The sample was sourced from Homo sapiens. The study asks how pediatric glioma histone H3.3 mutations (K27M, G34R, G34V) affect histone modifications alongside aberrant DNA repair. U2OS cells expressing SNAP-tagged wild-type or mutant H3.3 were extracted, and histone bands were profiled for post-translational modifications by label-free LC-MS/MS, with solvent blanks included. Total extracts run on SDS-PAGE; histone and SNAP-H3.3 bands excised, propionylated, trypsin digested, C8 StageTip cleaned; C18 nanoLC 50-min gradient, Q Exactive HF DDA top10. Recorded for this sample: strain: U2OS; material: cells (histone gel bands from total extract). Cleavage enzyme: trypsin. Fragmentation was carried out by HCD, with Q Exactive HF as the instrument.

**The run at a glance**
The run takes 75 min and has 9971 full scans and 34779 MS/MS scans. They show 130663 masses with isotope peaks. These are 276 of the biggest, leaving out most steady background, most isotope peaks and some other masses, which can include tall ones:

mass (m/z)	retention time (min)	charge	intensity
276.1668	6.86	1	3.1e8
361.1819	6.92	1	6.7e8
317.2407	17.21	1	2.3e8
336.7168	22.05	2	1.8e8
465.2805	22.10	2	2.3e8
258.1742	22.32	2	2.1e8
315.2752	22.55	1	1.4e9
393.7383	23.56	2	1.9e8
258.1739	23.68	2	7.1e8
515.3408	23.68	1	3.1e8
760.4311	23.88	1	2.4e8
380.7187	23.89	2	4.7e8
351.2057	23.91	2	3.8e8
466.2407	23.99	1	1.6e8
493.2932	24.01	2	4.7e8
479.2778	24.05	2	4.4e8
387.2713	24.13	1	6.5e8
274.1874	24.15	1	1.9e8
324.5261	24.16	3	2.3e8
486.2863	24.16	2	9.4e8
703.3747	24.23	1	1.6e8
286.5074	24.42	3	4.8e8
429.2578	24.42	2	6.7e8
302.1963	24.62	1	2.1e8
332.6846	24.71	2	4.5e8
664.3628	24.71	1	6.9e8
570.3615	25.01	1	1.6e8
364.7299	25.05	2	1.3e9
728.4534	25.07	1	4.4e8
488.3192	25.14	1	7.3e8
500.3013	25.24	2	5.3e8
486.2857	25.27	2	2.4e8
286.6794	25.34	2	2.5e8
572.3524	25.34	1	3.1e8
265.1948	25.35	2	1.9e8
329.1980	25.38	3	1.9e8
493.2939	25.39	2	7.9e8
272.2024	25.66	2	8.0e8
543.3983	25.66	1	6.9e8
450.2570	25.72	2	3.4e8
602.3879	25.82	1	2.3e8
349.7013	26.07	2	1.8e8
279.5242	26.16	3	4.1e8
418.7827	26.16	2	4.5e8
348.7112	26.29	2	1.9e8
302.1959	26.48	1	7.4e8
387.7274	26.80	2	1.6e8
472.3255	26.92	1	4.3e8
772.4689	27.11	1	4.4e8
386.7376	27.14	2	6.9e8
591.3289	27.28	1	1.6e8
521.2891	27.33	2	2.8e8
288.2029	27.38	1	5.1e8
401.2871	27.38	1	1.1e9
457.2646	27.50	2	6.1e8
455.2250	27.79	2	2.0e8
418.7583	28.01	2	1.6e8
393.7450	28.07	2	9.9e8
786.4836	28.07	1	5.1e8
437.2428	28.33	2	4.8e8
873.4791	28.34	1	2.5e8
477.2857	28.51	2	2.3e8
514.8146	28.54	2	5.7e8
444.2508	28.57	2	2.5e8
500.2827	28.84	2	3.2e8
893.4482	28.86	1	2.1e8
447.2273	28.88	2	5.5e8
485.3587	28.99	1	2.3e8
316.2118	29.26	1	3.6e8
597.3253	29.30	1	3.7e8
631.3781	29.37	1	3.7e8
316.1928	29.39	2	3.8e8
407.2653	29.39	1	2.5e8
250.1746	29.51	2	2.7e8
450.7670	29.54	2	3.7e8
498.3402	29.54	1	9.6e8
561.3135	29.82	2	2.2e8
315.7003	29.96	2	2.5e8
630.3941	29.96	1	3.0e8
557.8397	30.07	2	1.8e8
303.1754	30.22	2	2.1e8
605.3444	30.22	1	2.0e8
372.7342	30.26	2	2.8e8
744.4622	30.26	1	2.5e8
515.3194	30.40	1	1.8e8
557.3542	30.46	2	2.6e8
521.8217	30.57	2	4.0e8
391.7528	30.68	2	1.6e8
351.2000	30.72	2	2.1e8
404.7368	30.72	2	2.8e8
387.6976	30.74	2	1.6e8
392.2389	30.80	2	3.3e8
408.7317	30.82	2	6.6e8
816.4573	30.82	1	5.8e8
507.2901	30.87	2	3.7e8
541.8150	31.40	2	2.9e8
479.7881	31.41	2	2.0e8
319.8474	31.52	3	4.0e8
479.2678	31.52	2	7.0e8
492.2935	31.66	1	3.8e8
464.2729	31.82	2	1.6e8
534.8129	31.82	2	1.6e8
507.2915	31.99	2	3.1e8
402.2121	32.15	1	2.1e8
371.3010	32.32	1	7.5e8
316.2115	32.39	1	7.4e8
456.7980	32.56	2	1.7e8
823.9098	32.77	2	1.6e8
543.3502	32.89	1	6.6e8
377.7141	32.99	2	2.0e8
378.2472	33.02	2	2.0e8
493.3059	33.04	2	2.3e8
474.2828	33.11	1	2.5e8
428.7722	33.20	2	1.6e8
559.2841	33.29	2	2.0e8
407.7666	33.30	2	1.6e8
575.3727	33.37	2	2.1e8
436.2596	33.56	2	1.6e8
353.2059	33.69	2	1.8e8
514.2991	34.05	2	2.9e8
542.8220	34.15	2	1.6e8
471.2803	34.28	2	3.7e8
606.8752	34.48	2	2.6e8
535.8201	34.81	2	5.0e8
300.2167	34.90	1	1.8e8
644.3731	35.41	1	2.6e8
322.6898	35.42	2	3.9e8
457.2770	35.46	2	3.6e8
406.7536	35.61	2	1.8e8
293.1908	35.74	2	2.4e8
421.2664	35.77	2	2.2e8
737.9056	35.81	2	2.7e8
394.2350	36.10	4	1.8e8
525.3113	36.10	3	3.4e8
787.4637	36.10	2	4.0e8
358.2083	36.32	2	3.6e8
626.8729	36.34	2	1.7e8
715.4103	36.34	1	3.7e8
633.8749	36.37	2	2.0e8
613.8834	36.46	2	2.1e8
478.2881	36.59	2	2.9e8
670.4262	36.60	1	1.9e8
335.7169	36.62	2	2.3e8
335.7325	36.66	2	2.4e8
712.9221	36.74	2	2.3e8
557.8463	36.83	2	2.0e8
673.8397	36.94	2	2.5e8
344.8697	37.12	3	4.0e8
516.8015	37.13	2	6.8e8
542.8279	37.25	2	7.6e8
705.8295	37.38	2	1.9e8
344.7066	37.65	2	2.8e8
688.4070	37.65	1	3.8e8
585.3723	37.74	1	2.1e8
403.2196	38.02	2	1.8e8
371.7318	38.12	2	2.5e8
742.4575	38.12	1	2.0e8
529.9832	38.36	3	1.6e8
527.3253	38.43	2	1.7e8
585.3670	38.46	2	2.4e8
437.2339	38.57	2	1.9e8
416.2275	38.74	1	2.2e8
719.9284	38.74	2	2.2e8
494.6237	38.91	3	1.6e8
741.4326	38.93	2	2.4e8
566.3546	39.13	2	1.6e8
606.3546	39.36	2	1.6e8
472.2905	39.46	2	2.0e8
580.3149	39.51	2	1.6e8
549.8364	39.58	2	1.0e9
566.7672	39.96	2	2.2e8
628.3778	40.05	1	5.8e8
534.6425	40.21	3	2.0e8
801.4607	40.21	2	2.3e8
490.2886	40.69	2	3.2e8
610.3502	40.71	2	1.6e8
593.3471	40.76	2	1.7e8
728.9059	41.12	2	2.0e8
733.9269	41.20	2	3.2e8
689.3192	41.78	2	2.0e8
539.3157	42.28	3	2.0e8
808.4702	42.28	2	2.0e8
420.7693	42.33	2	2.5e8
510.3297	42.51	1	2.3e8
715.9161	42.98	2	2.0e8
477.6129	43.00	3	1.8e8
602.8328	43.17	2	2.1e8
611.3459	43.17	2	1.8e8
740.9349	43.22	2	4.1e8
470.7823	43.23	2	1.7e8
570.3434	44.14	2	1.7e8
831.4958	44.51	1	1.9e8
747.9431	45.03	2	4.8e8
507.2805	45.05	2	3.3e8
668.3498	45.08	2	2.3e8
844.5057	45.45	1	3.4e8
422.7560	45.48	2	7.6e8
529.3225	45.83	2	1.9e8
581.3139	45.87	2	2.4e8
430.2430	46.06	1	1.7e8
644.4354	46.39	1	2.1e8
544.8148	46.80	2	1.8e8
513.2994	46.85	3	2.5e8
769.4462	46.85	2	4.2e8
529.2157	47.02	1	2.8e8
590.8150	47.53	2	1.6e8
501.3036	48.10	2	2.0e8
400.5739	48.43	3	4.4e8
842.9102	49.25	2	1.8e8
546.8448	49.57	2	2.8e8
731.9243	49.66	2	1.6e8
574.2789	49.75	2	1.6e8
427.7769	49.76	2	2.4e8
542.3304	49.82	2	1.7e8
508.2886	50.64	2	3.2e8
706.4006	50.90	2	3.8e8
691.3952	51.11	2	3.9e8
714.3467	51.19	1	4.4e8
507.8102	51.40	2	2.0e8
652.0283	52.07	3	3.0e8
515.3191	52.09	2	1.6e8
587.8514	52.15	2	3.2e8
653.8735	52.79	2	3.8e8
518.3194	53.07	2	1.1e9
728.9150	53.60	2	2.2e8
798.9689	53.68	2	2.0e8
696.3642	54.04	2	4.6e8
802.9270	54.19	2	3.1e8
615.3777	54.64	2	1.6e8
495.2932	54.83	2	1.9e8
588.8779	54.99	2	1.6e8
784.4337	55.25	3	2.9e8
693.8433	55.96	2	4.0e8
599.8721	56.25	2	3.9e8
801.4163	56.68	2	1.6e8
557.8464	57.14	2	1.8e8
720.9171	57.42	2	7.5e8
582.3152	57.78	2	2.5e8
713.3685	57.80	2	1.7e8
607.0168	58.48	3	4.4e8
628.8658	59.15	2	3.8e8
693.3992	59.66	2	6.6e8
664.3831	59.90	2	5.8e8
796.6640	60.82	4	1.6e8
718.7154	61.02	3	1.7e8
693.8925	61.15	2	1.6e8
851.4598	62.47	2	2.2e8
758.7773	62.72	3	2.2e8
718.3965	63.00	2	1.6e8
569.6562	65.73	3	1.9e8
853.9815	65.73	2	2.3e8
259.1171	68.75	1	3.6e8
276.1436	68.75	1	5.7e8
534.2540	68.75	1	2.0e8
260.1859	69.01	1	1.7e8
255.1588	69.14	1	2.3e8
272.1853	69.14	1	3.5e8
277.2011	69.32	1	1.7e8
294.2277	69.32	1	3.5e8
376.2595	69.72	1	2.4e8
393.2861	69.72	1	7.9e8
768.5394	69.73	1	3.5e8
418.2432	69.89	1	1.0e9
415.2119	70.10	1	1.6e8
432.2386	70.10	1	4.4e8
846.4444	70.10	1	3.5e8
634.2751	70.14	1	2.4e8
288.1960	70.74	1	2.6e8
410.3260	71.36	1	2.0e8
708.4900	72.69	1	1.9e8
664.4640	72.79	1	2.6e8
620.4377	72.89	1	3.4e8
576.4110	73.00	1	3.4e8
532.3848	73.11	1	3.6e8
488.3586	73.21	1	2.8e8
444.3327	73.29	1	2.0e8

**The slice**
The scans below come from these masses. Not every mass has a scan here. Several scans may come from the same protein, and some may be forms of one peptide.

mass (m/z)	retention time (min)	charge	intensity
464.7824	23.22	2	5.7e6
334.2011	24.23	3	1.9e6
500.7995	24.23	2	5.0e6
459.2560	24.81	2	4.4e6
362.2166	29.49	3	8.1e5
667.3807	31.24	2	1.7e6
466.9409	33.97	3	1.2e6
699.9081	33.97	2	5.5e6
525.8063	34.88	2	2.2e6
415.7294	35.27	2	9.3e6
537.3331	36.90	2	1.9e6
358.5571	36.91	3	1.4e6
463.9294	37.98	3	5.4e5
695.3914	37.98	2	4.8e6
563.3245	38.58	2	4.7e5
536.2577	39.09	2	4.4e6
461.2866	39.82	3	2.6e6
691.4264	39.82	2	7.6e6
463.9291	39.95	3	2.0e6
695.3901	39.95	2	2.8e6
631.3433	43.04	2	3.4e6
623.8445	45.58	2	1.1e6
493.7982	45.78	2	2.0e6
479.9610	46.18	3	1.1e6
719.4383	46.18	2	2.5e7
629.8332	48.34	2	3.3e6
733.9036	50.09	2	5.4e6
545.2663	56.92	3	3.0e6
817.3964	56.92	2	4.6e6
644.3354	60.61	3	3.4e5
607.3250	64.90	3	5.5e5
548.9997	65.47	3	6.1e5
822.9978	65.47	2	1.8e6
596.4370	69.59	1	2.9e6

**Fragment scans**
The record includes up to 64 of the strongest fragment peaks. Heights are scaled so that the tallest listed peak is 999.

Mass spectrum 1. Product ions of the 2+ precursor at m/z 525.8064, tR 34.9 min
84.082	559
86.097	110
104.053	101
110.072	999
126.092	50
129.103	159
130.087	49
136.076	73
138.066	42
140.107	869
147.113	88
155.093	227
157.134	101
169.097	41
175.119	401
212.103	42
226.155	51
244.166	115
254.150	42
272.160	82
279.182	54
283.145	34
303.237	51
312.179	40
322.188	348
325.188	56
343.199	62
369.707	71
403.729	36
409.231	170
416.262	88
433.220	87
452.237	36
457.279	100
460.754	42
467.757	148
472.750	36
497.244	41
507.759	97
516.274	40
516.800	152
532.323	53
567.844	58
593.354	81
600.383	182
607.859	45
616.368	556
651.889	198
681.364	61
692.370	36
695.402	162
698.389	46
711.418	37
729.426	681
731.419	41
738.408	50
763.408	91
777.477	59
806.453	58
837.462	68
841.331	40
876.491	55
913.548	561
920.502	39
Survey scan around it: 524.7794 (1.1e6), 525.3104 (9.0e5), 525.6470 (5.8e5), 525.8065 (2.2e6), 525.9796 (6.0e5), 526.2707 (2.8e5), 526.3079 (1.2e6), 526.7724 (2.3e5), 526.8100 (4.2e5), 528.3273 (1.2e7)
Marked peaks: 175.119 [y1+]; 416.262 [y4+]; 600.383 [y5+]; 729.426 [y6+]; 913.548 [y7+]; 457.279 [y7++]; 322.188 [b2+]; 692.370 [b5+]; 763.408 [b6+]; 876.491 [b7+]; 711.418 [y6-H2O+]; 433.220 [b3-H2O+]; 516.800 [precursor-H2O++]; 86.097 [immonium L/I]; 110.072 [immonium H]
Candidates: {"HK[Propionyl]EK[Propionyl]GAIR": "90%"}

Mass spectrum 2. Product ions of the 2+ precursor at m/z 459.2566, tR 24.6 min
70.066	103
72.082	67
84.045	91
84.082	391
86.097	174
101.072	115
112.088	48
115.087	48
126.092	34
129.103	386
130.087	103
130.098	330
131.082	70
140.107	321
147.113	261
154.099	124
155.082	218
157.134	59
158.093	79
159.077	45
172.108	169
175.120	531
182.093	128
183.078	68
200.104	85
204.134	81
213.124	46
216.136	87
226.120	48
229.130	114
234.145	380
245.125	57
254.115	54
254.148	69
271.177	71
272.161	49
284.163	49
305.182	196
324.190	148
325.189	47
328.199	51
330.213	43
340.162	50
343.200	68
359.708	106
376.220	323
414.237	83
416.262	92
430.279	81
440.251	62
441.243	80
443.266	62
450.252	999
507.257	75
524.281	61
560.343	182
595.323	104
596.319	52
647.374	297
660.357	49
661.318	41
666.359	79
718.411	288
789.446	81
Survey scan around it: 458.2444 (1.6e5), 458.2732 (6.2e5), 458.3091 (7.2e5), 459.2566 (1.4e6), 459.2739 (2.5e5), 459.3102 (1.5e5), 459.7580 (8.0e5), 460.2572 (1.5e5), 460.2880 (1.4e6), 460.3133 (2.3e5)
Marked peaks: 147.113 [y1+]; 234.145 [y2+]; 305.182 [y3+]; 376.220 [y4+]; 560.343 [y5+]; 647.374 [y6+]; 324.190 [y6++]; 718.411 [y7+]; 359.708 [y7++]; 789.446 [y8+]; 200.104 [b2+]; 129.103 [y1-H2O+]; 130.087 [y1-NH3+]; 216.136 [y2-H2O+]; 272.161 [y5-NH3++]; 182.093 [b2-H2O+]; 183.078 [b2-NH3+]; 254.115 [b3-NH3+]; 340.162 [b4-H2O+]; 524.281 [b5-H2O+]; 595.323 [b6-H2O+]; 666.359 [b7-H2O+]; 101.072 [a1+]; 172.108 [a2+]; 450.252 [precursor-H2O++]; 131.082 [int. AS-CO]; 159.077 [int. AS]; 325.189 [int. ASK[Propionyl]-H2O]; 343.200 [int. ASK[Propionyl]]; 414.237 [int. AASK[Propionyl]]; 84.045 [immonium Q-NH3]; 84.082 [immonium K-NH3]
Candidates: {"QAASK[Propionyl]AASK": "90%"}

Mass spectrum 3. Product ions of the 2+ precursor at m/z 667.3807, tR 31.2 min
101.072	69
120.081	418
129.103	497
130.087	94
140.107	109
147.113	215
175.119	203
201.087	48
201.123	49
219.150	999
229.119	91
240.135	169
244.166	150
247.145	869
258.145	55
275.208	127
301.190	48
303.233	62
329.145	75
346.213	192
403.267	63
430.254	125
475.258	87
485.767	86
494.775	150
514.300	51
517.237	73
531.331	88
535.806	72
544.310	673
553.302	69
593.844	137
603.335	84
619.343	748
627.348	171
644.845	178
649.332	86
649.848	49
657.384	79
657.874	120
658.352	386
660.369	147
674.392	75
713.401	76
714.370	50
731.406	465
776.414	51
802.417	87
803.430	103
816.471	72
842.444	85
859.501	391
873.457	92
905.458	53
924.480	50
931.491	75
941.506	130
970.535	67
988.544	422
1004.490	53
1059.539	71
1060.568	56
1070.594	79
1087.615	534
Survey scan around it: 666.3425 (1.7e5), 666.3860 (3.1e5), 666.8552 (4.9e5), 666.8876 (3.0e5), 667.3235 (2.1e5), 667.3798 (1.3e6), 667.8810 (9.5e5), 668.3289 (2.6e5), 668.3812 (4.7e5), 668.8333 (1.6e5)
Marked peaks: 147.113 [y1+]; 275.208 [y2+]; 403.267 [y3+]; 531.331 [y4+]; 660.369 [y5+]; 731.406 [y6+]; 859.501 [y7+]; 430.254 [y7++]; 988.544 [y8+]; 494.775 [y8++]; 1087.615 [y9+]; 544.310 [y9++]; 593.844 [y10++]; 247.145 [b2+]; 346.213 [b3+]; 475.258 [b4+]; 674.392 [b6+]; 803.430 [b7+]; 931.491 [b8+]; 1059.539 [b9+]; 129.103 [y1-H2O+]; 130.087 [y1-NH3+]; 514.300 [y4-NH3+]; 713.401 [y6-H2O+]; 970.535 [y8-H2O+]; 485.767 [y8-H2O++]; 1070.594 [y9-NH3+]; 219.150 [a2+]; 201.087 [int. AE]; 201.123 [int. VE-CO]; 229.119 [int. VE]; 240.135 [int. EK-H2O]; 258.145 [int. EK]; 329.145 [int. AEQ]; 101.072 [immonium Q]; 120.081 [immonium F]
Candidates: {"FVVEKAEQQKK": "99%"}

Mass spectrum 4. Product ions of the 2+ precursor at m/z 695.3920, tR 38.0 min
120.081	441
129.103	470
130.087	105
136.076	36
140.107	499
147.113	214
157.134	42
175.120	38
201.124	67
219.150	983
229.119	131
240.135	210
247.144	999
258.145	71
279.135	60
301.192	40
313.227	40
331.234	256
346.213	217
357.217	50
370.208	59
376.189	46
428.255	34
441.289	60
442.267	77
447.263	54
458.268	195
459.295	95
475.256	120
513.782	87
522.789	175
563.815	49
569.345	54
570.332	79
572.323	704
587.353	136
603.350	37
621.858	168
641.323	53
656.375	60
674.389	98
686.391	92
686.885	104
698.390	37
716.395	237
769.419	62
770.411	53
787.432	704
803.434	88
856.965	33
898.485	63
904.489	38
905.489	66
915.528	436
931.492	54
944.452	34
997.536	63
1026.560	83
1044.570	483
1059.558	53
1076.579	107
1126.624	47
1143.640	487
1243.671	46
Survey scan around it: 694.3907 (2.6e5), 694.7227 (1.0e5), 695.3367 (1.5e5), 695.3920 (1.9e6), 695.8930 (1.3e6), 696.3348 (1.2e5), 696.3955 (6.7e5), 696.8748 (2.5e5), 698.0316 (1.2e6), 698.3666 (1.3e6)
Compared with scan 3, the neutral mass is about 56.02 Da heavier. Shared peaks include that scan's b2+, b3+, b4+, b6+, b7+, b8+, b9+ and y1+. Shifted by that mass: scan 3's y2+ to 331.234, y3+ to 459.295, y4+ to 587.353, y5+ to 716.395, y6+ to 787.432.
Marked peaks: 147.113 [y1+]; 331.234 [y2+]; 459.295 [y3+]; 587.353 [y4+]; 716.395 [y5+]; 787.432 [y6+]; 915.528 [y7+]; 458.268 [y7++]; 1044.570 [y8+]; 522.789 [y8++]; 1143.640 [y9+]; 572.323 [y9++]; 621.858 [y10++]; 247.144 [b2+]; 346.213 [b3+]; 475.256 [b4+]; 603.350 [b5+]; 674.389 [b6+]; 803.434 [b7+]; 931.492 [b8+]; 1059.558 [b9+]; 1243.671 [b10+]; 129.103 [y1-H2O+]; 130.087 [y1-NH3+]; 313.227 [y2-H2O+]; 442.267 [y3-NH3+]; 569.345 [y4-H2O+]; 570.332 [y4-NH3+]; 698.390 [y5-H2O+]; 769.419 [y6-H2O+]; 770.411 [y6-NH3+]; 1026.560 [y8-H2O+]; 513.782 [y8-H2O++]; 563.815 [y9-NH3++]; 656.375 [b6-H2O+]; 219.150 [a2+]; 447.263 [a4+]; 686.391 [precursor-H2O++]; 686.885 [precursor-NH3++]; 201.124 [int. VE-CO]; 229.119 [int. VE]; 240.135 [int. EK-H2O]; 258.145 [int. EK]; 357.217 [int. VEK]; 120.081 [immonium F]
Candidates: {"FVVEKAEQQK[Propionyl]K": "90%"}

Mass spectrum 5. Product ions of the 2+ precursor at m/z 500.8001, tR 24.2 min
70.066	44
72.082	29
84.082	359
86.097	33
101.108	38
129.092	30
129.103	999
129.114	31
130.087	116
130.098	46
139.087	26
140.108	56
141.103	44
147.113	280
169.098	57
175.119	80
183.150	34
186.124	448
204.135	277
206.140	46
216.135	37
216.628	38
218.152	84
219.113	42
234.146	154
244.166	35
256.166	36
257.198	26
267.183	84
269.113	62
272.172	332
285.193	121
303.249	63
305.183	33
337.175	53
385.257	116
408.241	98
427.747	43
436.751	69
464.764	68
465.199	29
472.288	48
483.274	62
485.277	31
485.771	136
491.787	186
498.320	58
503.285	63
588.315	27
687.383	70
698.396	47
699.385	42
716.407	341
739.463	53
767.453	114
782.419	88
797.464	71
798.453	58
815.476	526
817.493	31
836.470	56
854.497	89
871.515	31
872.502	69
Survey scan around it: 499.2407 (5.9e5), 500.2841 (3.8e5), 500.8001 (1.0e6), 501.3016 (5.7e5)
Marked peaks: 147.113 [y1+]; 234.146 [y2+]; 305.183 [y3+]; 503.285 [y5+]; 716.407 [y7+]; 815.476 [y8+]; 408.241 [y8++]; 472.288 [y9++]; 186.124 [b2+]; 285.193 [b3+]; 498.320 [b5+]; 767.453 [b8+]; 427.747 [b9++]; 129.103 [y1-H2O+]; 130.087 [y1-NH3+]; 216.135 [y2-H2O+]; 485.277 [y5-H2O+]; 698.396 [y7-H2O+]; 699.385 [y7-NH3+]; 797.464 [y8-H2O+]; 798.453 [y8-NH3+]; 169.098 [b2-NH3+]; 267.183 [b3-H2O+]; 836.470 [b9-H2O+]; 257.198 [a3+]; 739.463 [a8+]; 70.066 [immonium P]; 72.082 [immonium V]; 84.082 [immonium K-NH3]; 101.108 [immonium K]; 129.114 [immonium R]
Candidates: {"GKVGRPTASK": "99%"}

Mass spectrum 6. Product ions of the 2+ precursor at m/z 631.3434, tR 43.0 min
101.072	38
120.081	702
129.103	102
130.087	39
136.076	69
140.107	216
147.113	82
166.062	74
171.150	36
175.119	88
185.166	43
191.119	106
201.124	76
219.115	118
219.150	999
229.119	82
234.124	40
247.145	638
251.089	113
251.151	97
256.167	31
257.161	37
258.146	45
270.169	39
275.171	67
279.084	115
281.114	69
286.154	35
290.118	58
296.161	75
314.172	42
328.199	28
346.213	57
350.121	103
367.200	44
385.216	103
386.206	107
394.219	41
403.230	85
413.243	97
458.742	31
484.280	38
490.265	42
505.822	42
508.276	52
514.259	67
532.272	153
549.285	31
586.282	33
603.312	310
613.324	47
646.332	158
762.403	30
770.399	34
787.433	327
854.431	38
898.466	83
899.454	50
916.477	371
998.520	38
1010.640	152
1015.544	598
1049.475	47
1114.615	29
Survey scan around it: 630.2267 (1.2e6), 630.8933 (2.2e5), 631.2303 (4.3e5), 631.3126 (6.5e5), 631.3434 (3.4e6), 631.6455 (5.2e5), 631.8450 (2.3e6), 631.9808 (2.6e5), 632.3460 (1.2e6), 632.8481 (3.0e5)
Compared with scan 4, this peptide measures about 128.10 Da lighter. Shared peaks include scan 4's b2+, b3+ and y1+. Shifted by that mass, divided by the ion's charge: scan 4's y7+ to 787.433 (y6+ here), y7++ to 394.219 (y6++ here), y8+ to 916.477 (y7+ here), y8++ to 458.742 (y7++ here), y9+ to 1015.544 (y8+ here).
Marked peaks: 147.113 [y1+]; 275.171 [y2+]; 403.230 [y3+]; 532.272 [y4+]; 603.312 [y5+]; 787.433 [y6+]; 394.219 [y6++]; 916.477 [y7+]; 458.742 [y7++]; 1015.544 [y8+]; 508.276 [y8++]; 1114.615 [y9+]; 247.145 [b2+]; 346.213 [b3+]; 129.103 [y1-H2O+]; 130.087 [y1-NH3+]; 257.161 [y2-H2O+]; 258.146 [y2-NH3+]; 386.206 [y3-NH3+]; 514.259 [y4-H2O+]; 586.282 [y5-NH3+]; 770.399 [y6-NH3+]; 385.216 [y6-H2O++]; 898.466 [y7-H2O+]; 899.454 [y7-NH3+]; 998.520 [y8-NH3+]; 328.199 [b3-H2O+]; 549.285 [b9-H2O++]; 219.150 [a2+]; 201.124 [int. VE-CO]; 229.119 [int. VE]; 256.167 [int. K[Propionyl]A]; 296.161 [int. EK[Propionyl]-H2O]; 314.172 [int. EK[Propionyl]]; 413.243 [int. VEK[Propionyl]]; 484.280 [int. VEK[Propionyl]A]; 101.072 [immonium Q]; 120.081 [immonium F]
Candidates: {"FVVEK[Propionyl]AEQQK": "90%"}

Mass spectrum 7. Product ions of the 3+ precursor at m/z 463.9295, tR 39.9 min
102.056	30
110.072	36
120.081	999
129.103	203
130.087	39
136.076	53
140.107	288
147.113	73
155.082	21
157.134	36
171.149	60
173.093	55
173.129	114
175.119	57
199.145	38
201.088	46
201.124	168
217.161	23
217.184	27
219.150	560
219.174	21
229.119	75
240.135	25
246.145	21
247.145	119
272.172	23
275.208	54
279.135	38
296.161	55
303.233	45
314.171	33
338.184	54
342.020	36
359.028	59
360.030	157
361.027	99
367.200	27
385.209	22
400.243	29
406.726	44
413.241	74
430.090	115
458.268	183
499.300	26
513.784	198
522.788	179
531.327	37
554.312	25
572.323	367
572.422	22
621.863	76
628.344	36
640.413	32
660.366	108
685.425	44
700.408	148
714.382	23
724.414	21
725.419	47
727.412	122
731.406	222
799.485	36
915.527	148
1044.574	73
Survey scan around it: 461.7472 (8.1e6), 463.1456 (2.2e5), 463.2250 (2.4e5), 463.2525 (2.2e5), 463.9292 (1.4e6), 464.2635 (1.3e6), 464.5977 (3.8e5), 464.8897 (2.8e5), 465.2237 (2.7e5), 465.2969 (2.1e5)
The same neutral mass as scan 4, in a different charge state, but 2 min later. A modification may sit on another residue here, which would move the fragments between the two sites. The peaks in common include scan 4's b2+, y1+, y7+, y7++, y8+, y8++, y9++ and y10++.
Marked peaks: 147.113 [y1+]; 275.208 [y2+]; 531.327 [y4+]; 660.366 [y5+]; 731.406 [y6+]; 915.527 [y7+]; 458.268 [y7++]; 1044.574 [y8+]; 522.788 [y8++]; 572.323 [y9++]; 621.863 [y10++]; 247.145 [b2+]; 129.103 [y1-H2O+]; 130.087 [y1-NH3+]; 714.382 [y6-NH3+]; 513.784 [y8-H2O++]; 219.150 [a2+]; 171.149 [int. VV-CO]; 173.093 [int. AE-CO]; 199.145 [int. VV]; 201.088 [int. AE]; 201.124 [int. VE-CO]; 229.119 [int. VE]; 296.161 [int. EK[Propionyl]-H2O]; 314.171 [int. EK[Propionyl]]; 367.200 [int. EK[Propionyl]A-H2O]; 385.209 [int. EK[Propionyl]A]; 413.241 [int. VEK[Propionyl]]; 102.056 [immonium E]; 120.081 [immonium F]
Candidates: {"FVVEK[Propionyl]AEQQKK": "90%"}

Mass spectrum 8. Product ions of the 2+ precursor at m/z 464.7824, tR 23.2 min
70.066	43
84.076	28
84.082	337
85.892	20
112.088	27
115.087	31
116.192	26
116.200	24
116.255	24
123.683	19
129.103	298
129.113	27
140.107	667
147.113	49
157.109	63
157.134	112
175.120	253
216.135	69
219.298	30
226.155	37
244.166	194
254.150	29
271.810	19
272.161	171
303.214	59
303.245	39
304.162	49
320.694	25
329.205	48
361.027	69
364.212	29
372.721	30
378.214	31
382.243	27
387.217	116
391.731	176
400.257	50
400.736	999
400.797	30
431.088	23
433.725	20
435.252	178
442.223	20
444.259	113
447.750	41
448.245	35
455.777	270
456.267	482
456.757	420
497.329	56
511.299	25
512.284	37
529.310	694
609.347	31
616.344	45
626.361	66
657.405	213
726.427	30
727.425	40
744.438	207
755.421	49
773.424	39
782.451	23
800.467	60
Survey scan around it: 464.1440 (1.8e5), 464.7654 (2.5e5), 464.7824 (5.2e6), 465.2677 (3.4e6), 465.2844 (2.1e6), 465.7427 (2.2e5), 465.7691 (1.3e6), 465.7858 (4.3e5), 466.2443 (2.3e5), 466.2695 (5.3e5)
Marked peaks: -
Candidates: no peptide assigned

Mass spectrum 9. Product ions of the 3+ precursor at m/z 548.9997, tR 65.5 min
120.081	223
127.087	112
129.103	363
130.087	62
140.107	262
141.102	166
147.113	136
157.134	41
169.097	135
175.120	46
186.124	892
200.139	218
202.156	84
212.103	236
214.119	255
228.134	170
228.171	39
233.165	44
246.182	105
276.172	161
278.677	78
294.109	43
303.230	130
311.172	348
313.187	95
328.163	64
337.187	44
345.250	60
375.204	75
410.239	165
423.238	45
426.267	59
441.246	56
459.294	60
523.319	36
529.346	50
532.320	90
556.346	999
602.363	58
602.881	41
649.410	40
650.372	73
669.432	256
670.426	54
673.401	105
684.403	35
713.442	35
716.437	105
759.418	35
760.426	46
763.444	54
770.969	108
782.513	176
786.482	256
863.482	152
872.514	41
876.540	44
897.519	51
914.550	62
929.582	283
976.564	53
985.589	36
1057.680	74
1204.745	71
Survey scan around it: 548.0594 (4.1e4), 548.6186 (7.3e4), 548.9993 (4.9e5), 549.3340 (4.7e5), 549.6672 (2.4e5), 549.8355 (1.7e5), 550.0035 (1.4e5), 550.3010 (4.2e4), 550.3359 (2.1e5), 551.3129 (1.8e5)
Marked peaks: 147.113 [y1+]; 246.182 [y2+]; 345.250 [y3+]; 459.294 [y4+]; 556.346 [y5+]; 278.677 [y5++]; 669.432 [y6+]; 782.513 [y7+]; 929.582 [y8+]; 1057.680 [y9+]; 529.346 [y9++]; 1204.745 [y10+]; 602.881 [y10++]; 716.437 [y12++]; 214.119 [b2+]; 328.163 [b3+]; 441.246 [b4+]; 863.482 [b7+]; 976.564 [b8+]; 129.103 [y1-H2O+]; 130.087 [y1-NH3+]; 228.171 [y2-H2O+]; 423.238 [b4-H2O+]; 186.124 [a2+]; 200.139 [int. NI-CO]; 212.103 [int. PN]; 228.134 [int. NI]; 276.172 [int. FK]; 311.172 [int. PNV]; 313.187 [int. NVV]; 375.204 [int. NIF]; 410.239 [int. PNVV]; 120.081 [immonium F]
Candidates: {"NVNIFKFIIPNVVK": "99%"}

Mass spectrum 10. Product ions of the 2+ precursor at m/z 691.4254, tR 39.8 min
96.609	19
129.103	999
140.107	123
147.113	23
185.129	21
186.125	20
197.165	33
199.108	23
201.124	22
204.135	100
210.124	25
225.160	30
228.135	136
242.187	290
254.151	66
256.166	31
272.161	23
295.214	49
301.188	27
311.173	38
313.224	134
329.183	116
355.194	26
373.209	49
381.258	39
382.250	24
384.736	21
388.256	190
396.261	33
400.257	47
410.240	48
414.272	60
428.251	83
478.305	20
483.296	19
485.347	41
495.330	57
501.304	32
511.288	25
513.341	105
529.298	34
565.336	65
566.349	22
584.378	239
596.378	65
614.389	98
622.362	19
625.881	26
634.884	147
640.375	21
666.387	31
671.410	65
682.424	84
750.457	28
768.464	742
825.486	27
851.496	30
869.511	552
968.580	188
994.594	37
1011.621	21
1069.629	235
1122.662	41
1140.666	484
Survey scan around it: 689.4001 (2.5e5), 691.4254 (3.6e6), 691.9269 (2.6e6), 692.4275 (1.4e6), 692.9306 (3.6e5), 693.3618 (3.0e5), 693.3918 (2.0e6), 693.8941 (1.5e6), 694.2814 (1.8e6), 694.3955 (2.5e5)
Marked peaks: 147.113 [y1+]; 204.135 [y2+]; 388.256 [y3+]; 584.378 [y5+]; 671.410 [y6+]; 768.464 [y7+]; 384.736 [y7++]; 869.511 [y8+]; 968.580 [y9+]; 1069.629 [y10+]; 1140.666 [y11+]; 634.884 [y12++]; 242.187 [b2+]; 313.224 [b3+]; 414.272 [b4+]; 513.341 [b5+]; 614.389 [b6+]; 994.594 [b10+]; 129.103 [y1-H2O+]; 186.125 [y2-H2O+]; 750.457 [y7-H2O+]; 851.496 [y8-H2O+]; 1122.662 [y11-H2O+]; 625.881 [y12-H2O++]; 225.160 [b2-NH3+]; 295.214 [b3-H2O+]; 396.261 [b4-H2O+]; 495.330 [b5-H2O+]; 596.378 [b6-H2O+]; 485.347 [a5+]; 682.424 [precursor-H2O++]; 199.108 [int. TP]; 201.124 [int. TV]; 254.151 [int. ATV-H2O]; 272.161 [int. ATV]; 301.188 [int. KAT]; 373.209 [int. ATVT]; 400.257 [int. KATV]; 565.336 [int. PSPVK[Propionyl]]; 622.362 [int. PSPVK[Propionyl]G]
Candidates: {"LKATVTPSPVK[Propionyl]GK": "90%"}

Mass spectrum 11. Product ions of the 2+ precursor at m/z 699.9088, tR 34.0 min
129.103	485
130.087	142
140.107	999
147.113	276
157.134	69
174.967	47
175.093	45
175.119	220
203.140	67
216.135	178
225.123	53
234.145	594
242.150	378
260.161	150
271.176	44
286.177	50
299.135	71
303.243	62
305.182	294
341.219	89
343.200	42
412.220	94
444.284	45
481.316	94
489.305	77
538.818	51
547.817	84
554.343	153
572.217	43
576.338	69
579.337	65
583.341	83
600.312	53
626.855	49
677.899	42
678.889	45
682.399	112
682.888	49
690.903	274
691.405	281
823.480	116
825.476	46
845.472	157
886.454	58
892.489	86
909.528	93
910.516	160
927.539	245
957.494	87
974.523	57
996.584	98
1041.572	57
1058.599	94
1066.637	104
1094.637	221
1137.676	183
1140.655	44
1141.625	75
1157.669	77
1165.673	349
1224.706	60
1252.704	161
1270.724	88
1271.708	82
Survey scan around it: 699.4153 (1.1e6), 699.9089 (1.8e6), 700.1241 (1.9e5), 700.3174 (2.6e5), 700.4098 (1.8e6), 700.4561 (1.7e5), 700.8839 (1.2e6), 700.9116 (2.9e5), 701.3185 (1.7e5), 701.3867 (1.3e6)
Against scan 5, this peptide measures about 398.22 Da heavier. The peaks in common include scan 5's y1+, y2+ and y3+. Shifted by that mass, divided by the ion's charge: that scan's b8+ to 1165.673 (b11+ here), b9++ to 626.855 (b12++ here).
Marked peaks: 147.113 [y1+]; 234.145 [y2+]; 305.182 [y3+]; 489.305 [y4+]; 576.338 [y5+]; 845.472 [y8+]; 1058.599 [y10+]; 1157.669 [y11+]; 579.337 [y11++]; 242.150 [b2+]; 341.219 [b3+]; 554.343 [b5+]; 823.480 [b8+]; 910.516 [b9+]; 1094.637 [b10+]; 547.817 [b10++]; 1165.673 [b11+]; 583.341 [b11++]; 1252.704 [b12+]; 626.855 [b12++]; 129.103 [y1-H2O+]; 130.087 [y1-NH3+]; 216.135 [y2-H2O+]; 1041.572 [y10-NH3+]; 225.123 [b2-NH3+]; 538.818 [b10-H2O++]; 1066.637 [a10+]; 1137.676 [a11+]; 1224.706 [a12+]; 690.903 [precursor-H2O++]; 343.200 [int. ASK[Propionyl]]; 691.405 [precursor-H2O++ isotope]
Candidates: {"GK[Propionyl]VGRPTASK[Propionyl]ASK": "90%"}

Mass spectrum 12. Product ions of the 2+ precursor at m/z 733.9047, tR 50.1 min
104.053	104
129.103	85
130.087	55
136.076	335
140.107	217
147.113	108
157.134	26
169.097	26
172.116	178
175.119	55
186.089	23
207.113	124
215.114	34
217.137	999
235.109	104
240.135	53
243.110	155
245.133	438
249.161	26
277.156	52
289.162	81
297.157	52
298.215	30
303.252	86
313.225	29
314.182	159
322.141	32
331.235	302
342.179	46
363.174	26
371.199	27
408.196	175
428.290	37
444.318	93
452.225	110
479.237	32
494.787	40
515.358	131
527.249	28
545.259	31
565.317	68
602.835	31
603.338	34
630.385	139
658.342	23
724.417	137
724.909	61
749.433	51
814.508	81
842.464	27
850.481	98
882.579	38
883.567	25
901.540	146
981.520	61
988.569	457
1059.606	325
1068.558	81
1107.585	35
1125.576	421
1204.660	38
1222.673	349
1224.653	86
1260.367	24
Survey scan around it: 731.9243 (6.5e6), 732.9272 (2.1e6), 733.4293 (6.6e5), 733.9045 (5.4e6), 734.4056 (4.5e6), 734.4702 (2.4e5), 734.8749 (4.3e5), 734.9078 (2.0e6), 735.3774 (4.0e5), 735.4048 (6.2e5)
Marked peaks: -
Candidates: no confident match

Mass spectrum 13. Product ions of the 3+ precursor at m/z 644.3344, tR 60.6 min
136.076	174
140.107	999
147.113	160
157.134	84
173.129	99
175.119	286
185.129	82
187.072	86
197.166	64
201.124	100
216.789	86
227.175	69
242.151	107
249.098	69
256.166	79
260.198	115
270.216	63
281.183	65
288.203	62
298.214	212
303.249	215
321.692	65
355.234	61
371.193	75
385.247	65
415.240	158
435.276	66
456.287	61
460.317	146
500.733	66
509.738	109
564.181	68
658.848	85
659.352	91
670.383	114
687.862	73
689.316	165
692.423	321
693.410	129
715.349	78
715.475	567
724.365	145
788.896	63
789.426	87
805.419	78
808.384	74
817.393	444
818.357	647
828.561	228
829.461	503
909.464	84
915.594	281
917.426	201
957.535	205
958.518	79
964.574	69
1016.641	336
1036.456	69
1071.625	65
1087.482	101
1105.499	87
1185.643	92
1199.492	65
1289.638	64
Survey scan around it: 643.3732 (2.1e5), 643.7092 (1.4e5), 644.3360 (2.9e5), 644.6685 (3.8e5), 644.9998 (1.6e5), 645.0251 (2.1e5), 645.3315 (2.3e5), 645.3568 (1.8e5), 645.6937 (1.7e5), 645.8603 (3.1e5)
Marked peaks: 175.119 [y1+]; 288.203 [y2+]; 435.276 [y3+]; 692.423 [y6+]; 829.461 [y7+]; 415.240 [y7++]; 957.535 [y8+]; 1185.643 [y10+]; 658.848 [y11++]; 724.365 [y12++]; 788.896 [y13++]; 817.393 [y14++]; 909.464 [y15++]; 298.214 [b2+]; 355.234 [b3+]; 715.349 [y12-H2O++]; 808.384 [y14-H2O++]; 281.183 [b2-NH3+]; 270.216 [a2+]; 371.193 [int. K[Propionyl]GE]; 659.352 [y11++ isotope]
Candidates: {"LK[Propionyl]GEMMDLQHGSLFLR": "90%"}

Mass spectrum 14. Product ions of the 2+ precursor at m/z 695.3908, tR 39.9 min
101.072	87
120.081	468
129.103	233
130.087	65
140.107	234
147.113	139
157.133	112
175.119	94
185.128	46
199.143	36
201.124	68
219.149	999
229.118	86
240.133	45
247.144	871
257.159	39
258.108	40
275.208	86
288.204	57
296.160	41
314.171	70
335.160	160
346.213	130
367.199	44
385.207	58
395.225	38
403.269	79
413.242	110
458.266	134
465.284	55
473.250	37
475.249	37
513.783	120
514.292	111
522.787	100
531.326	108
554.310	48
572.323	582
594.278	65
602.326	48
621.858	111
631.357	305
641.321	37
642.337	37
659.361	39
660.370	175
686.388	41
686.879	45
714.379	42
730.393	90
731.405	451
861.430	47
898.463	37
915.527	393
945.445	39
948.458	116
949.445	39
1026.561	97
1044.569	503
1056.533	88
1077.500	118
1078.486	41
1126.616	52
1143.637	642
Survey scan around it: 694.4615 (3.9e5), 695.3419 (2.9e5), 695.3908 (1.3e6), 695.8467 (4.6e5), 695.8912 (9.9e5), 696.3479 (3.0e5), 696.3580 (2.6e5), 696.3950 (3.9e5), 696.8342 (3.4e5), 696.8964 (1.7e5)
Same neutral mass as scan 7, at another charge and at about the same time. The peaks in common include that scan's y5+, y6+, y7+, y7++, y8+, y8++, y9++ and y10++.
Marked peaks: 147.113 [y1+]; 275.208 [y2+]; 403.269 [y3+]; 531.326 [y4+]; 660.370 [y5+]; 731.405 [y6+]; 915.527 [y7+]; 458.266 [y7++]; 1044.569 [y8+]; 522.787 [y8++]; 1143.637 [y9+]; 572.323 [y9++]; 621.858 [y10++]; 247.144 [b2+]; 346.213 [b3+]; 129.103 [y1-H2O+]; 130.087 [y1-NH3+]; 714.379 [y6-NH3+]; 1026.561 [y8-H2O+]; 513.783 [y8-H2O++]; 1126.616 [y9-NH3+]; 219.149 [a2+]; 686.388 [precursor-H2O++]; 686.879 [precursor-NH3++]; 199.143 [int. VV]; 201.124 [int. VE-CO]; 229.118 [int. VE]; 258.108 [int. EQ]; 296.160 [int. EK[Propionyl]-H2O]; 314.171 [int. EK[Propionyl]]; 367.199 [int. EK[Propionyl]A-H2O]; 385.207 [int. EK[Propionyl]A]; 413.242 [int. VEK[Propionyl]]; 101.072 [immonium Q]; 120.081 [immonium F]
Candidates: {"FVVEK[Propionyl]AEQQKK": "90%"}

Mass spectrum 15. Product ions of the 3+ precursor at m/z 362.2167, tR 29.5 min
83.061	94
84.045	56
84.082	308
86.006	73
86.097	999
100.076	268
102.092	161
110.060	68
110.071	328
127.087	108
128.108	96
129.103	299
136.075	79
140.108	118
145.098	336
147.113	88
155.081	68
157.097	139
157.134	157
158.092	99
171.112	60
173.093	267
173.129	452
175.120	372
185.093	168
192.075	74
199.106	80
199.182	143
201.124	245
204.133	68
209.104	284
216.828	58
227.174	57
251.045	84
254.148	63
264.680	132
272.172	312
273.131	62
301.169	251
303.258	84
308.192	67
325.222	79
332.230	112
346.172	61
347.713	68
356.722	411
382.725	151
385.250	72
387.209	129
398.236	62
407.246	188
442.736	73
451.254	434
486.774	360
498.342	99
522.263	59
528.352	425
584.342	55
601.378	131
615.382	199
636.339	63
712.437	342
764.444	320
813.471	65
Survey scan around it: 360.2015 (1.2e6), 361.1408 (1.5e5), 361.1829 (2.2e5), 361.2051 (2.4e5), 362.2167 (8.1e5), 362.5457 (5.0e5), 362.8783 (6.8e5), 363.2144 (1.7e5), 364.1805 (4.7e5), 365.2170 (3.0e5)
Marked peaks: 147.113 [y1+]; 204.133 [y2+]; 332.230 [y3+]; 528.352 [y5+]; 264.680 [y5++]; 615.382 [y6+]; 308.192 [y6++]; 712.437 [y7+]; 356.722 [y7++]; 407.246 [y8++]; 173.093 [b2+]; 129.103 [y1-H2O+]; 347.713 [y7-H2O++]; 155.081 [b2-H2O+]; 254.148 [b3-H2O+]; 636.339 [b7-H2O+]; 145.098 [a2+]; 325.222 [int. PVK]; 84.082 [immonium K-NH3]
Candidates: {"ATVTPSPVKGK": "99%"}

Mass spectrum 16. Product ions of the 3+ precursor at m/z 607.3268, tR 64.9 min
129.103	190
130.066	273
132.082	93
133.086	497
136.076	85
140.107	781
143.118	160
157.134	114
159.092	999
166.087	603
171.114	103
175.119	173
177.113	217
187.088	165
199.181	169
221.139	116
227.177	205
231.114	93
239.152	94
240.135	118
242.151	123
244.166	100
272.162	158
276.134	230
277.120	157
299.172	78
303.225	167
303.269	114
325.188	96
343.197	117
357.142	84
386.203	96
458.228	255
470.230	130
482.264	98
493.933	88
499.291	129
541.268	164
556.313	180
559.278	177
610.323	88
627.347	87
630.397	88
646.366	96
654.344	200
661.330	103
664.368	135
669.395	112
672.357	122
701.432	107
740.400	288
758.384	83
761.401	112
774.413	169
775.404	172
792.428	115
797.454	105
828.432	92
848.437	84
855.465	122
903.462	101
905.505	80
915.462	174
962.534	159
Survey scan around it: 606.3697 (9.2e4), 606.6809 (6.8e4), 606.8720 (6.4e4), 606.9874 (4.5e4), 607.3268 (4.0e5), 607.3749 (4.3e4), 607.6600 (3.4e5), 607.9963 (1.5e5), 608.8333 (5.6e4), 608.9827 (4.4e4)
Marked peaks: 166.087 [y1+]; 664.368 [y5+]; 792.428 [y6+]; 905.505 [y7+]; 962.534 [y8+]; 272.162 [b2+]; 343.197 [b3+]; 458.228 [b4+]; 559.278 [b5+]; 672.357 [b6+]; 915.462 [b8+]; 276.134 [y2-H2O+]; 277.120 [y2-NH3+]; 646.366 [y5-H2O+]; 774.413 [y6-H2O+]; 775.404 [y6-NH3+]; 325.188 [b3-H2O+]; 541.268 [b5-H2O+]; 654.344 [b6-H2O+]; 157.134 [a1+]; 244.166 [a2+]; 299.172 [int. GIQ]; 386.203 [int. QKE]; 499.291 [int. IQKE]; 159.092 [immonium W]
Candidates: {"K[Propionyl]SADTLWGIQKELQF": "80%", "[Propionyl]-KSADTLWGIQKELQF": "10%"}
The site of the modification is ambiguous.

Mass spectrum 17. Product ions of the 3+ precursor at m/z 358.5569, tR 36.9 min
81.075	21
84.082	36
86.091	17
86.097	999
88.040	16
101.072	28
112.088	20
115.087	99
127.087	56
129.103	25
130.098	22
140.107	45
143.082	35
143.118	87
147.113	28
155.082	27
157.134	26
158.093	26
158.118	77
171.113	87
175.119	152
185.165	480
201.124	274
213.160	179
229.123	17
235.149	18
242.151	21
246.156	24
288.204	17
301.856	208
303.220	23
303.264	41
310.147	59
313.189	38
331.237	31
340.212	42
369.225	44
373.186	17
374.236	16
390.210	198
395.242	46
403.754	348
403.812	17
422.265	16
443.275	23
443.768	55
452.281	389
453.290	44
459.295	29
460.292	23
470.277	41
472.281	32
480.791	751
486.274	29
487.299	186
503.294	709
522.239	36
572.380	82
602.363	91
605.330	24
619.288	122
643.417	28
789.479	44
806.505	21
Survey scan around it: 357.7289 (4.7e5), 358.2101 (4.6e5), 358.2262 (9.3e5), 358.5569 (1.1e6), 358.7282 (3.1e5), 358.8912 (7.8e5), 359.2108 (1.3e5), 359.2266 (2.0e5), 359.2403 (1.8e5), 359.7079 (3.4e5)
Marked peaks: 175.119 [y1+]; 369.225 [y3+]; 806.505 [y6+]; 403.754 [y6++]; 452.281 [y7++]; 301.856 [y7+++]; 480.791 [y8++]; 171.113 [b2+]; 158.093 [y1-NH3+]; 789.479 [y6-NH3+]; 395.242 [y6-NH3++]; 443.768 [y7-NH3++]; 472.281 [y8-NH3++]; 143.118 [a2+]; 127.087 [int. GP-CO]; 155.082 [int. GP]; 86.097 [immonium L/I]; 112.088 [immonium R-NH3]
Candidates: {"LGPPK[Propionyl]RPPR": "85%"}

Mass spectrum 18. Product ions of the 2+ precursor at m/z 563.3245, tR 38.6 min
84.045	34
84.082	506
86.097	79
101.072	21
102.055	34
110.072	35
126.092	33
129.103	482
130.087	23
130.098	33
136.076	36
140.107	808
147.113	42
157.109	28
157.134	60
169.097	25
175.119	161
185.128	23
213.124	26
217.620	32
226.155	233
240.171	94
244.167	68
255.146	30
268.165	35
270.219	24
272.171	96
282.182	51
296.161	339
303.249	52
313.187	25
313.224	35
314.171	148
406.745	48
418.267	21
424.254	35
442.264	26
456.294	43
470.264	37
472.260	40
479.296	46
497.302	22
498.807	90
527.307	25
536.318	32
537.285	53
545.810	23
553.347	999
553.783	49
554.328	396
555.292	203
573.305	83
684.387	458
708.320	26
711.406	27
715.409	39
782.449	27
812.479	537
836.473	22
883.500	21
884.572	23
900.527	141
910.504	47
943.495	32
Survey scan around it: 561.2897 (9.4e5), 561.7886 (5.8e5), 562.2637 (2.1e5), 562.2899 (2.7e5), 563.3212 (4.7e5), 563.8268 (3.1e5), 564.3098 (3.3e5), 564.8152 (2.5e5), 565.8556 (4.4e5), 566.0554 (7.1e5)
Marked peaks: 175.119 [y1+]; 272.171 [y2+]; 456.294 [y3+]; 553.347 [y4+]; 684.387 [y5+]; 812.479 [y6+]; 406.745 [y6++]; 498.807 [y7++]; 314.171 [b2+]; 442.264 [b3+]; 573.305 [b4+]; 157.109 [y1-H2O+]; 255.146 [y2-NH3+]; 536.318 [y4-NH3+]; 296.161 [b2-H2O+]; 424.254 [b3-H2O+]; 555.292 [b4-H2O+]; 836.473 [b6-H2O+]; 102.055 [a1+]; 554.328 [precursor-H2O++]; 282.182 [int. PK[Propionyl]]; 313.224 [int. K[Propionyl]K]; 84.045 [immonium E-H2O]; 84.082 [immonium K-NH3]
Candidates: {"EK[Propionyl]KMPK[Propionyl]PR": "90%"}

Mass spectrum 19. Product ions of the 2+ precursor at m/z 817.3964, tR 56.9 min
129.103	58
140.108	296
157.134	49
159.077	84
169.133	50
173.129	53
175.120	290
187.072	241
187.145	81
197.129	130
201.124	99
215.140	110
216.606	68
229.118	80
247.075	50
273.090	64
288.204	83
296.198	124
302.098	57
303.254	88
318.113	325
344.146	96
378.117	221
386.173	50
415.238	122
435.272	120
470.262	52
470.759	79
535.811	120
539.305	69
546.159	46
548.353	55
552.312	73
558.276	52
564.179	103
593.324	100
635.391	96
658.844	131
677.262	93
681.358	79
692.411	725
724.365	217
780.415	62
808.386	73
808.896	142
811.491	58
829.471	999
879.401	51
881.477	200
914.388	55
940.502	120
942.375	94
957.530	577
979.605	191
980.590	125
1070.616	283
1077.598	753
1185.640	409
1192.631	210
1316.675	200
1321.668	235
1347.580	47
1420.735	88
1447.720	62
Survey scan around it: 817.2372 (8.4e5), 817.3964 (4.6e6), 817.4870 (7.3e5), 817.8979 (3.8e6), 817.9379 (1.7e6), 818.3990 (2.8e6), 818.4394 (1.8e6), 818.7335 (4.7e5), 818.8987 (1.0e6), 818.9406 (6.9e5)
Against scan 13, this peptide measures about 297.20 Da lighter. Recurring here: scan 13's y3+, y6+, y7+, y7++, y8+, y10+, y11++ and y12++.
Marked peaks: 175.120 [y1+]; 288.204 [y2+]; 435.272 [y3+]; 548.353 [y4+]; 635.391 [y5+]; 692.411 [y6+]; 829.471 [y7+]; 415.238 [y7++]; 957.530 [y8+]; 1070.616 [y9+]; 535.811 [y9++]; 1185.640 [y10+]; 593.324 [y10++]; 1316.675 [y11+]; 658.844 [y11++]; 1447.720 [y12+]; 724.365 [y12++]; 187.072 [b2+]; 318.113 [b3+]; 564.179 [b5+]; 677.262 [b6+]; 942.375 [b8+]; 940.502 [y8-NH3+]; 470.262 [y8-H2O++]; 470.759 [y8-NH3++]; 159.077 [a2+]; 914.388 [a8+]; 808.386 [precursor-H2O++]; 173.129 [int. SL-CO]; 201.124 [int. SL]; 229.118 [int. DL]; 247.075 [int. MD]; 378.117 [int. MMD]
Candidates: {"GEMMDLQHGSLFLR": "99%"}
Probably co-isolated: LTVEDPVTVEYITR [z=2] - 215.140 [b2+]; 552.312 [y4+]; 558.276 [b5+]; 681.358 [y5+]; 881.477 [y7+]; 1077.598 [y9+]; 1192.631 [y10+]; 1321.668 [y11+]; 1420.735 [y12+]

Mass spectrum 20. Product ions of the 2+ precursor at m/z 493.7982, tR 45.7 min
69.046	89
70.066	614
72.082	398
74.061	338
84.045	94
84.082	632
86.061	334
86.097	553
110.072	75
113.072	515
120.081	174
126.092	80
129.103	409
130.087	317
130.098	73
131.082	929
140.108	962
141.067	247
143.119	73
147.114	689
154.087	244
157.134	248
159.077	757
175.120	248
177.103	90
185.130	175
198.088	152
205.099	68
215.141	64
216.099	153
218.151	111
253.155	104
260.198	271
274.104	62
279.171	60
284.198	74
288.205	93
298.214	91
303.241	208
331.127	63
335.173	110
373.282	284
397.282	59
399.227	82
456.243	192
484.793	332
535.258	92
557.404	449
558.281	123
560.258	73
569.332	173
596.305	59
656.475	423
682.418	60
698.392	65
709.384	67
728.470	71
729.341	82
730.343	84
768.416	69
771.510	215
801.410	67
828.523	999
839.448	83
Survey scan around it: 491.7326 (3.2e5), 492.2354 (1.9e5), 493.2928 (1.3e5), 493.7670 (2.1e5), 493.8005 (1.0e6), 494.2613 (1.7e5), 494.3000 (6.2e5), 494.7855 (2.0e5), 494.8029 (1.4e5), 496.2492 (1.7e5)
Marked peaks: 147.114 [y1+]; 260.198 [y2+]; 373.282 [y3+]; 557.404 [y4+]; 656.475 [y5+]; 828.523 [y7+]; 159.077 [b2+]; 216.099 [b3+]; 331.127 [b4+]; 129.103 [y1-H2O+]; 130.087 [y1-NH3+]; 141.067 [b2-H2O+]; 198.088 [b3-H2O+]; 596.305 [b6-H2O+]; 131.082 [a2+]; 484.793 [precursor-H2O++]; 274.104 [int. TGD]; 284.198 [int. VK[Propionyl]]; 298.214 [int. K[Propionyl]L]; 397.282 [int. VK[Propionyl]L]; 399.227 [int. DVK[Propionyl]]; 72.082 [immonium V]; 74.061 [immonium T]; 84.082 [immonium K-NH3]; 86.097 [immonium L/I]
Candidates: {"GTGDVK[Propionyl]LLK": "90%"}

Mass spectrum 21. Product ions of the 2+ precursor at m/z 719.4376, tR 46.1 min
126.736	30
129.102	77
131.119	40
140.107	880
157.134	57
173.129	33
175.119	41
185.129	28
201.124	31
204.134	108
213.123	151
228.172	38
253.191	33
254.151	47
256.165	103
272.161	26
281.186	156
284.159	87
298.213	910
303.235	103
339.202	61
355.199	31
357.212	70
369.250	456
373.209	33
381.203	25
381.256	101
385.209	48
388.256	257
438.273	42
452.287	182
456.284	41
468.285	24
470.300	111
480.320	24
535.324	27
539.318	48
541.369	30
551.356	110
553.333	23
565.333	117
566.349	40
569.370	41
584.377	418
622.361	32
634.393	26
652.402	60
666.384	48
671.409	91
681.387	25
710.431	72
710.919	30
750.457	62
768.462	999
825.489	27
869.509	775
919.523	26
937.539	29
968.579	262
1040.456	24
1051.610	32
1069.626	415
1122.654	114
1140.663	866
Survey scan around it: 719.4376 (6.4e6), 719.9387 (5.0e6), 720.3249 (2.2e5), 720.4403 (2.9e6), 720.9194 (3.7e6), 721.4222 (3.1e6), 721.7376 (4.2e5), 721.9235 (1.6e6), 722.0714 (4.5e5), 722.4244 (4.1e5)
Relative to scan 10, this peptide measures about 56.02 Da heavier. Recurring here: that scan's y3+, y5+, y6+, y7+, y8+, y9+, y10+ and y11+. Shifted by that mass: scan 10's b2+ to 298.213, b3+ to 369.250, b4+ to 470.300, b5+ to 569.370.
Marked peaks: 204.134 [y2+]; 388.256 [y3+]; 584.377 [y5+]; 671.409 [y6+]; 768.462 [y7+]; 869.509 [y8+]; 968.579 [y9+]; 1069.626 [y10+]; 1140.663 [y11+]; 298.213 [b2+]; 369.250 [b3+]; 470.300 [b4+]; 569.370 [b5+]; 129.102 [y1-H2O+]; 750.457 [y7-H2O+]; 1051.610 [y10-H2O+]; 1122.654 [y11-H2O+]; 281.186 [b2-NH3+]; 452.287 [b4-H2O+]; 551.356 [b5-H2O+]; 652.402 [b6-H2O+]; 541.369 [a5+]; 710.431 [precursor-H2O++]; 710.919 [precursor-NH3++]; 173.129 [int. TV-CO]; 201.124 [int. TV]; 228.172 [int. K[Propionyl]A-CO]; 254.151 [int. ATV-H2O]; 256.165 [int. K[Propionyl]A]; 272.161 [int. ATV]; 284.159 [int. SPV]; 339.202 [int. K[Propionyl]AT-H2O]; 357.212 [int. K[Propionyl]AT]; 373.209 [int. ATVT]; 385.209 [int. VTPS]; 438.273 [int. PVK[Propionyl]G]; 456.284 [int. K[Propionyl]ATV]; 468.285 [int. SPVK[Propionyl]]; 565.333 [int. PSPVK[Propionyl]]
Candidates: {"LK[Propionyl]ATVTPSPVK[Propionyl]GK": "90%"}

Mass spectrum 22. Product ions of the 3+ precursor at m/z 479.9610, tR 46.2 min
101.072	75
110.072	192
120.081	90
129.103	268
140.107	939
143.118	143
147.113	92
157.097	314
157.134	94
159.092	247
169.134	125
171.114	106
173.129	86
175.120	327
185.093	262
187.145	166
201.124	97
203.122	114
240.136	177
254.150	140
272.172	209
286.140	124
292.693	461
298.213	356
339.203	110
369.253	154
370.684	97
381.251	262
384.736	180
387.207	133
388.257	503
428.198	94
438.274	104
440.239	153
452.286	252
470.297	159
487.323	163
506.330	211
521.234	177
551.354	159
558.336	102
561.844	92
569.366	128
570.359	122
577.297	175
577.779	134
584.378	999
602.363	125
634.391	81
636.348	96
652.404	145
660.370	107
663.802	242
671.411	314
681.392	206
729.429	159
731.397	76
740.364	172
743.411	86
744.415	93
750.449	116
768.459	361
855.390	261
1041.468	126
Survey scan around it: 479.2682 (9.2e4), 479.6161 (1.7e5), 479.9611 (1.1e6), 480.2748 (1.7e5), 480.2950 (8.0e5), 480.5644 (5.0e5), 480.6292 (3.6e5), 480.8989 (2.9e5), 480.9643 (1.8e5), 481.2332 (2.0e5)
Same neutral mass as scan 21, at another charge and at about the same time. Shared peaks include that scan's b2+, b3+, b4+, b5+, y3+, y5+, y6+ and y7+.
Marked peaks: 147.113 [y1+]; 388.257 [y3+]; 487.323 [y4+]; 584.378 [y5+]; 292.693 [y5++]; 671.411 [y6+]; 768.459 [y7+]; 384.736 [y7++]; 298.213 [b2+]; 369.253 [b3+]; 470.297 [b4+]; 569.366 [b5+]; 129.103 [y1-H2O+]; 452.286 [b4-H2O+]; 551.354 [b5-H2O+]; 652.404 [b6-H2O+]; 286.140 [int. TPS]; 381.251 [int. PVK[Propionyl]]; 438.274 [int. PVK[Propionyl]G]
Candidates: {"LK[Propionyl]ATVTPSPVK[Propionyl]GK": "90%"}

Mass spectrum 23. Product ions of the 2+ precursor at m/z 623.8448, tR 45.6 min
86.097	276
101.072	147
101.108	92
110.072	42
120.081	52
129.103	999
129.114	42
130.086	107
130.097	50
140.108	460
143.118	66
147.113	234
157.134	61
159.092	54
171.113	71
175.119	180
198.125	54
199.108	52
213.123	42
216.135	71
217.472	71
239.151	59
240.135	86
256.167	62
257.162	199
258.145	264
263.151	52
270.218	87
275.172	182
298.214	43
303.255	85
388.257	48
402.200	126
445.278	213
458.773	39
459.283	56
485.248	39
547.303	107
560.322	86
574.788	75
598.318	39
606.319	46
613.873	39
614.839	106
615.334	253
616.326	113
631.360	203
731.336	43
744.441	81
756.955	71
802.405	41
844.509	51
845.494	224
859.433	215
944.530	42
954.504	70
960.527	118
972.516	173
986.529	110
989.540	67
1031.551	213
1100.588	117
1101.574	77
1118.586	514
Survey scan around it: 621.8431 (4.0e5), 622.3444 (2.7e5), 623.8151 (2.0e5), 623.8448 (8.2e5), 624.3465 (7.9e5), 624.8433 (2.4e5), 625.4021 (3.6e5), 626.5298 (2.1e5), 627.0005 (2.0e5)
Marked peaks: 147.113 [y1+]; 275.172 [y2+]; 388.257 [y3+]; 445.278 [y4+]; 631.360 [y5+]; 744.441 [y6+]; 845.494 [y7+]; 960.527 [y8+]; 1031.551 [y9+]; 1118.586 [y10+]; 216.135 [b2+]; 402.200 [b4+]; 616.326 [b6+]; 802.405 [b7+]; 859.433 [b8+]; 972.516 [b9+]; 1100.588 [b10+]; 129.103 [y1-H2O+]; 130.086 [y1-NH3+]; 257.162 [y2-H2O+]; 258.145 [y2-NH3+]; 1101.574 [y10-NH3+]; 198.125 [b2-H2O+]; 199.108 [b2-NH3+]; 598.318 [b6-H2O+]; 954.504 [b9-H2O+]; 101.108 [a1+]; 614.839 [precursor-H2O++]; 615.334 [precursor-NH3++]; 143.118 [int. GI-CO]; 171.113 [int. GI]; 485.248 [int. WGIQ]; 86.097 [immonium L/I]; 101.072 [immonium Q]; 159.092 [immonium W]
Candidates: {"KSADTLWGIQK": "99%"}

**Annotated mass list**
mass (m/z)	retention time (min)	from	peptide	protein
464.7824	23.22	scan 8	unassigned	-
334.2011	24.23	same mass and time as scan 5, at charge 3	GKVGRPTASK	NUCKS1
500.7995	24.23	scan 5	GKVGRPTASK	NUCKS1
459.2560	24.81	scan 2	QAASK[Propionyl]AASK	NUCKS1
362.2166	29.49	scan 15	ATVTPSPVKGK	NUCKS1
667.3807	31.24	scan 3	FVVEKAEQQKK	PHB1
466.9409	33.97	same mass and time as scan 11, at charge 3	GK[Propionyl]VGRPTASK[Propionyl]ASK	NUCKS1
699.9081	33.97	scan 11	GK[Propionyl]VGRPTASK[Propionyl]ASK	NUCKS1
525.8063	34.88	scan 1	HK[Propionyl]EK[Propionyl]GAIR	RANBP1
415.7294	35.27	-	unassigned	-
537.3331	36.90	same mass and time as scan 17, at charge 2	LGPPK[Propionyl]RPPR	MRPS12
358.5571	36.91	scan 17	LGPPK[Propionyl]RPPR	MRPS12
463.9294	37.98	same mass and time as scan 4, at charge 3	FVVEKAEQQK[Propionyl]K	PHB1
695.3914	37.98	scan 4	FVVEKAEQQK[Propionyl]K	PHB1
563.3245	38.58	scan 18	EK[Propionyl]KMPK[Propionyl]PR	NUCKS1
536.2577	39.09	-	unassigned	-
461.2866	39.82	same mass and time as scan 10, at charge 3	LKATVTPSPVK[Propionyl]GK	NUCKS1
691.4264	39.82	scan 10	LKATVTPSPVK[Propionyl]GK	NUCKS1
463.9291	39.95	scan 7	FVVEK[Propionyl]AEQQKK	PHB1
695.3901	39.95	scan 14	FVVEK[Propionyl]AEQQKK	PHB1
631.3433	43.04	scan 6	FVVEK[Propionyl]AEQQK	PHB1
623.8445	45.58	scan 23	KSADTLWGIQK	LDHA
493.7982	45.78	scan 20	GTGDVK[Propionyl]LLK	RANBP1
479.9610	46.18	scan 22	LK[Propionyl]ATVTPSPVK[Propionyl]GK	NUCKS1
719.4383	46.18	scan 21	LK[Propionyl]ATVTPSPVK[Propionyl]GK	NUCKS1
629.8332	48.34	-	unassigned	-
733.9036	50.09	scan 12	unassigned	-
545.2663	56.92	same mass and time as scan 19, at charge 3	GEMMDLQHGSLFLR	LDHA
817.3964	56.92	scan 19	GEMMDLQHGSLFLR	LDHA
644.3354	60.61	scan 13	LK[Propionyl]GEMMDLQHGSLFLR	LDHA
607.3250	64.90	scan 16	K[Propionyl]SADTLWGIQKELQF (site uncertain)	LDHA
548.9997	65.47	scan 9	NVNIFKFIIPNVVK	LDHA
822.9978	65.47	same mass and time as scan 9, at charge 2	NVNIFKFIIPNVVK	LDHA
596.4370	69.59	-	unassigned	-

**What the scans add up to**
- Scans 1 and 20: 2 peptides of Ran-specific GTPase-activating protein (RANBP1, P43487). These scans cover residues 71-87 of its 201 residues.
- Scans 2, 5, 10, 11, 15, 18, 21 and 22: 6 peptides of Nuclear ubiquitous casein and cyclin-dependent kinase substrate 1 (NUCKS1, Q9H1E3). These scans cover residues 94-102 and 166-199 of its 243 residues.
- Scans 3, 4, 6, 7 and 14: 2 peptides of Prohibitin 1 (PHB1, P35232). These scans cover residues 198-208 of its 272 residues.
- Scans 9, 13, 16, 19 and 23: 5 peptides of L-lactate dehydrogenase A chain (LDHA, P00338). These scans cover residues 58-73, 113-126 and 318-332 of its 332 residues.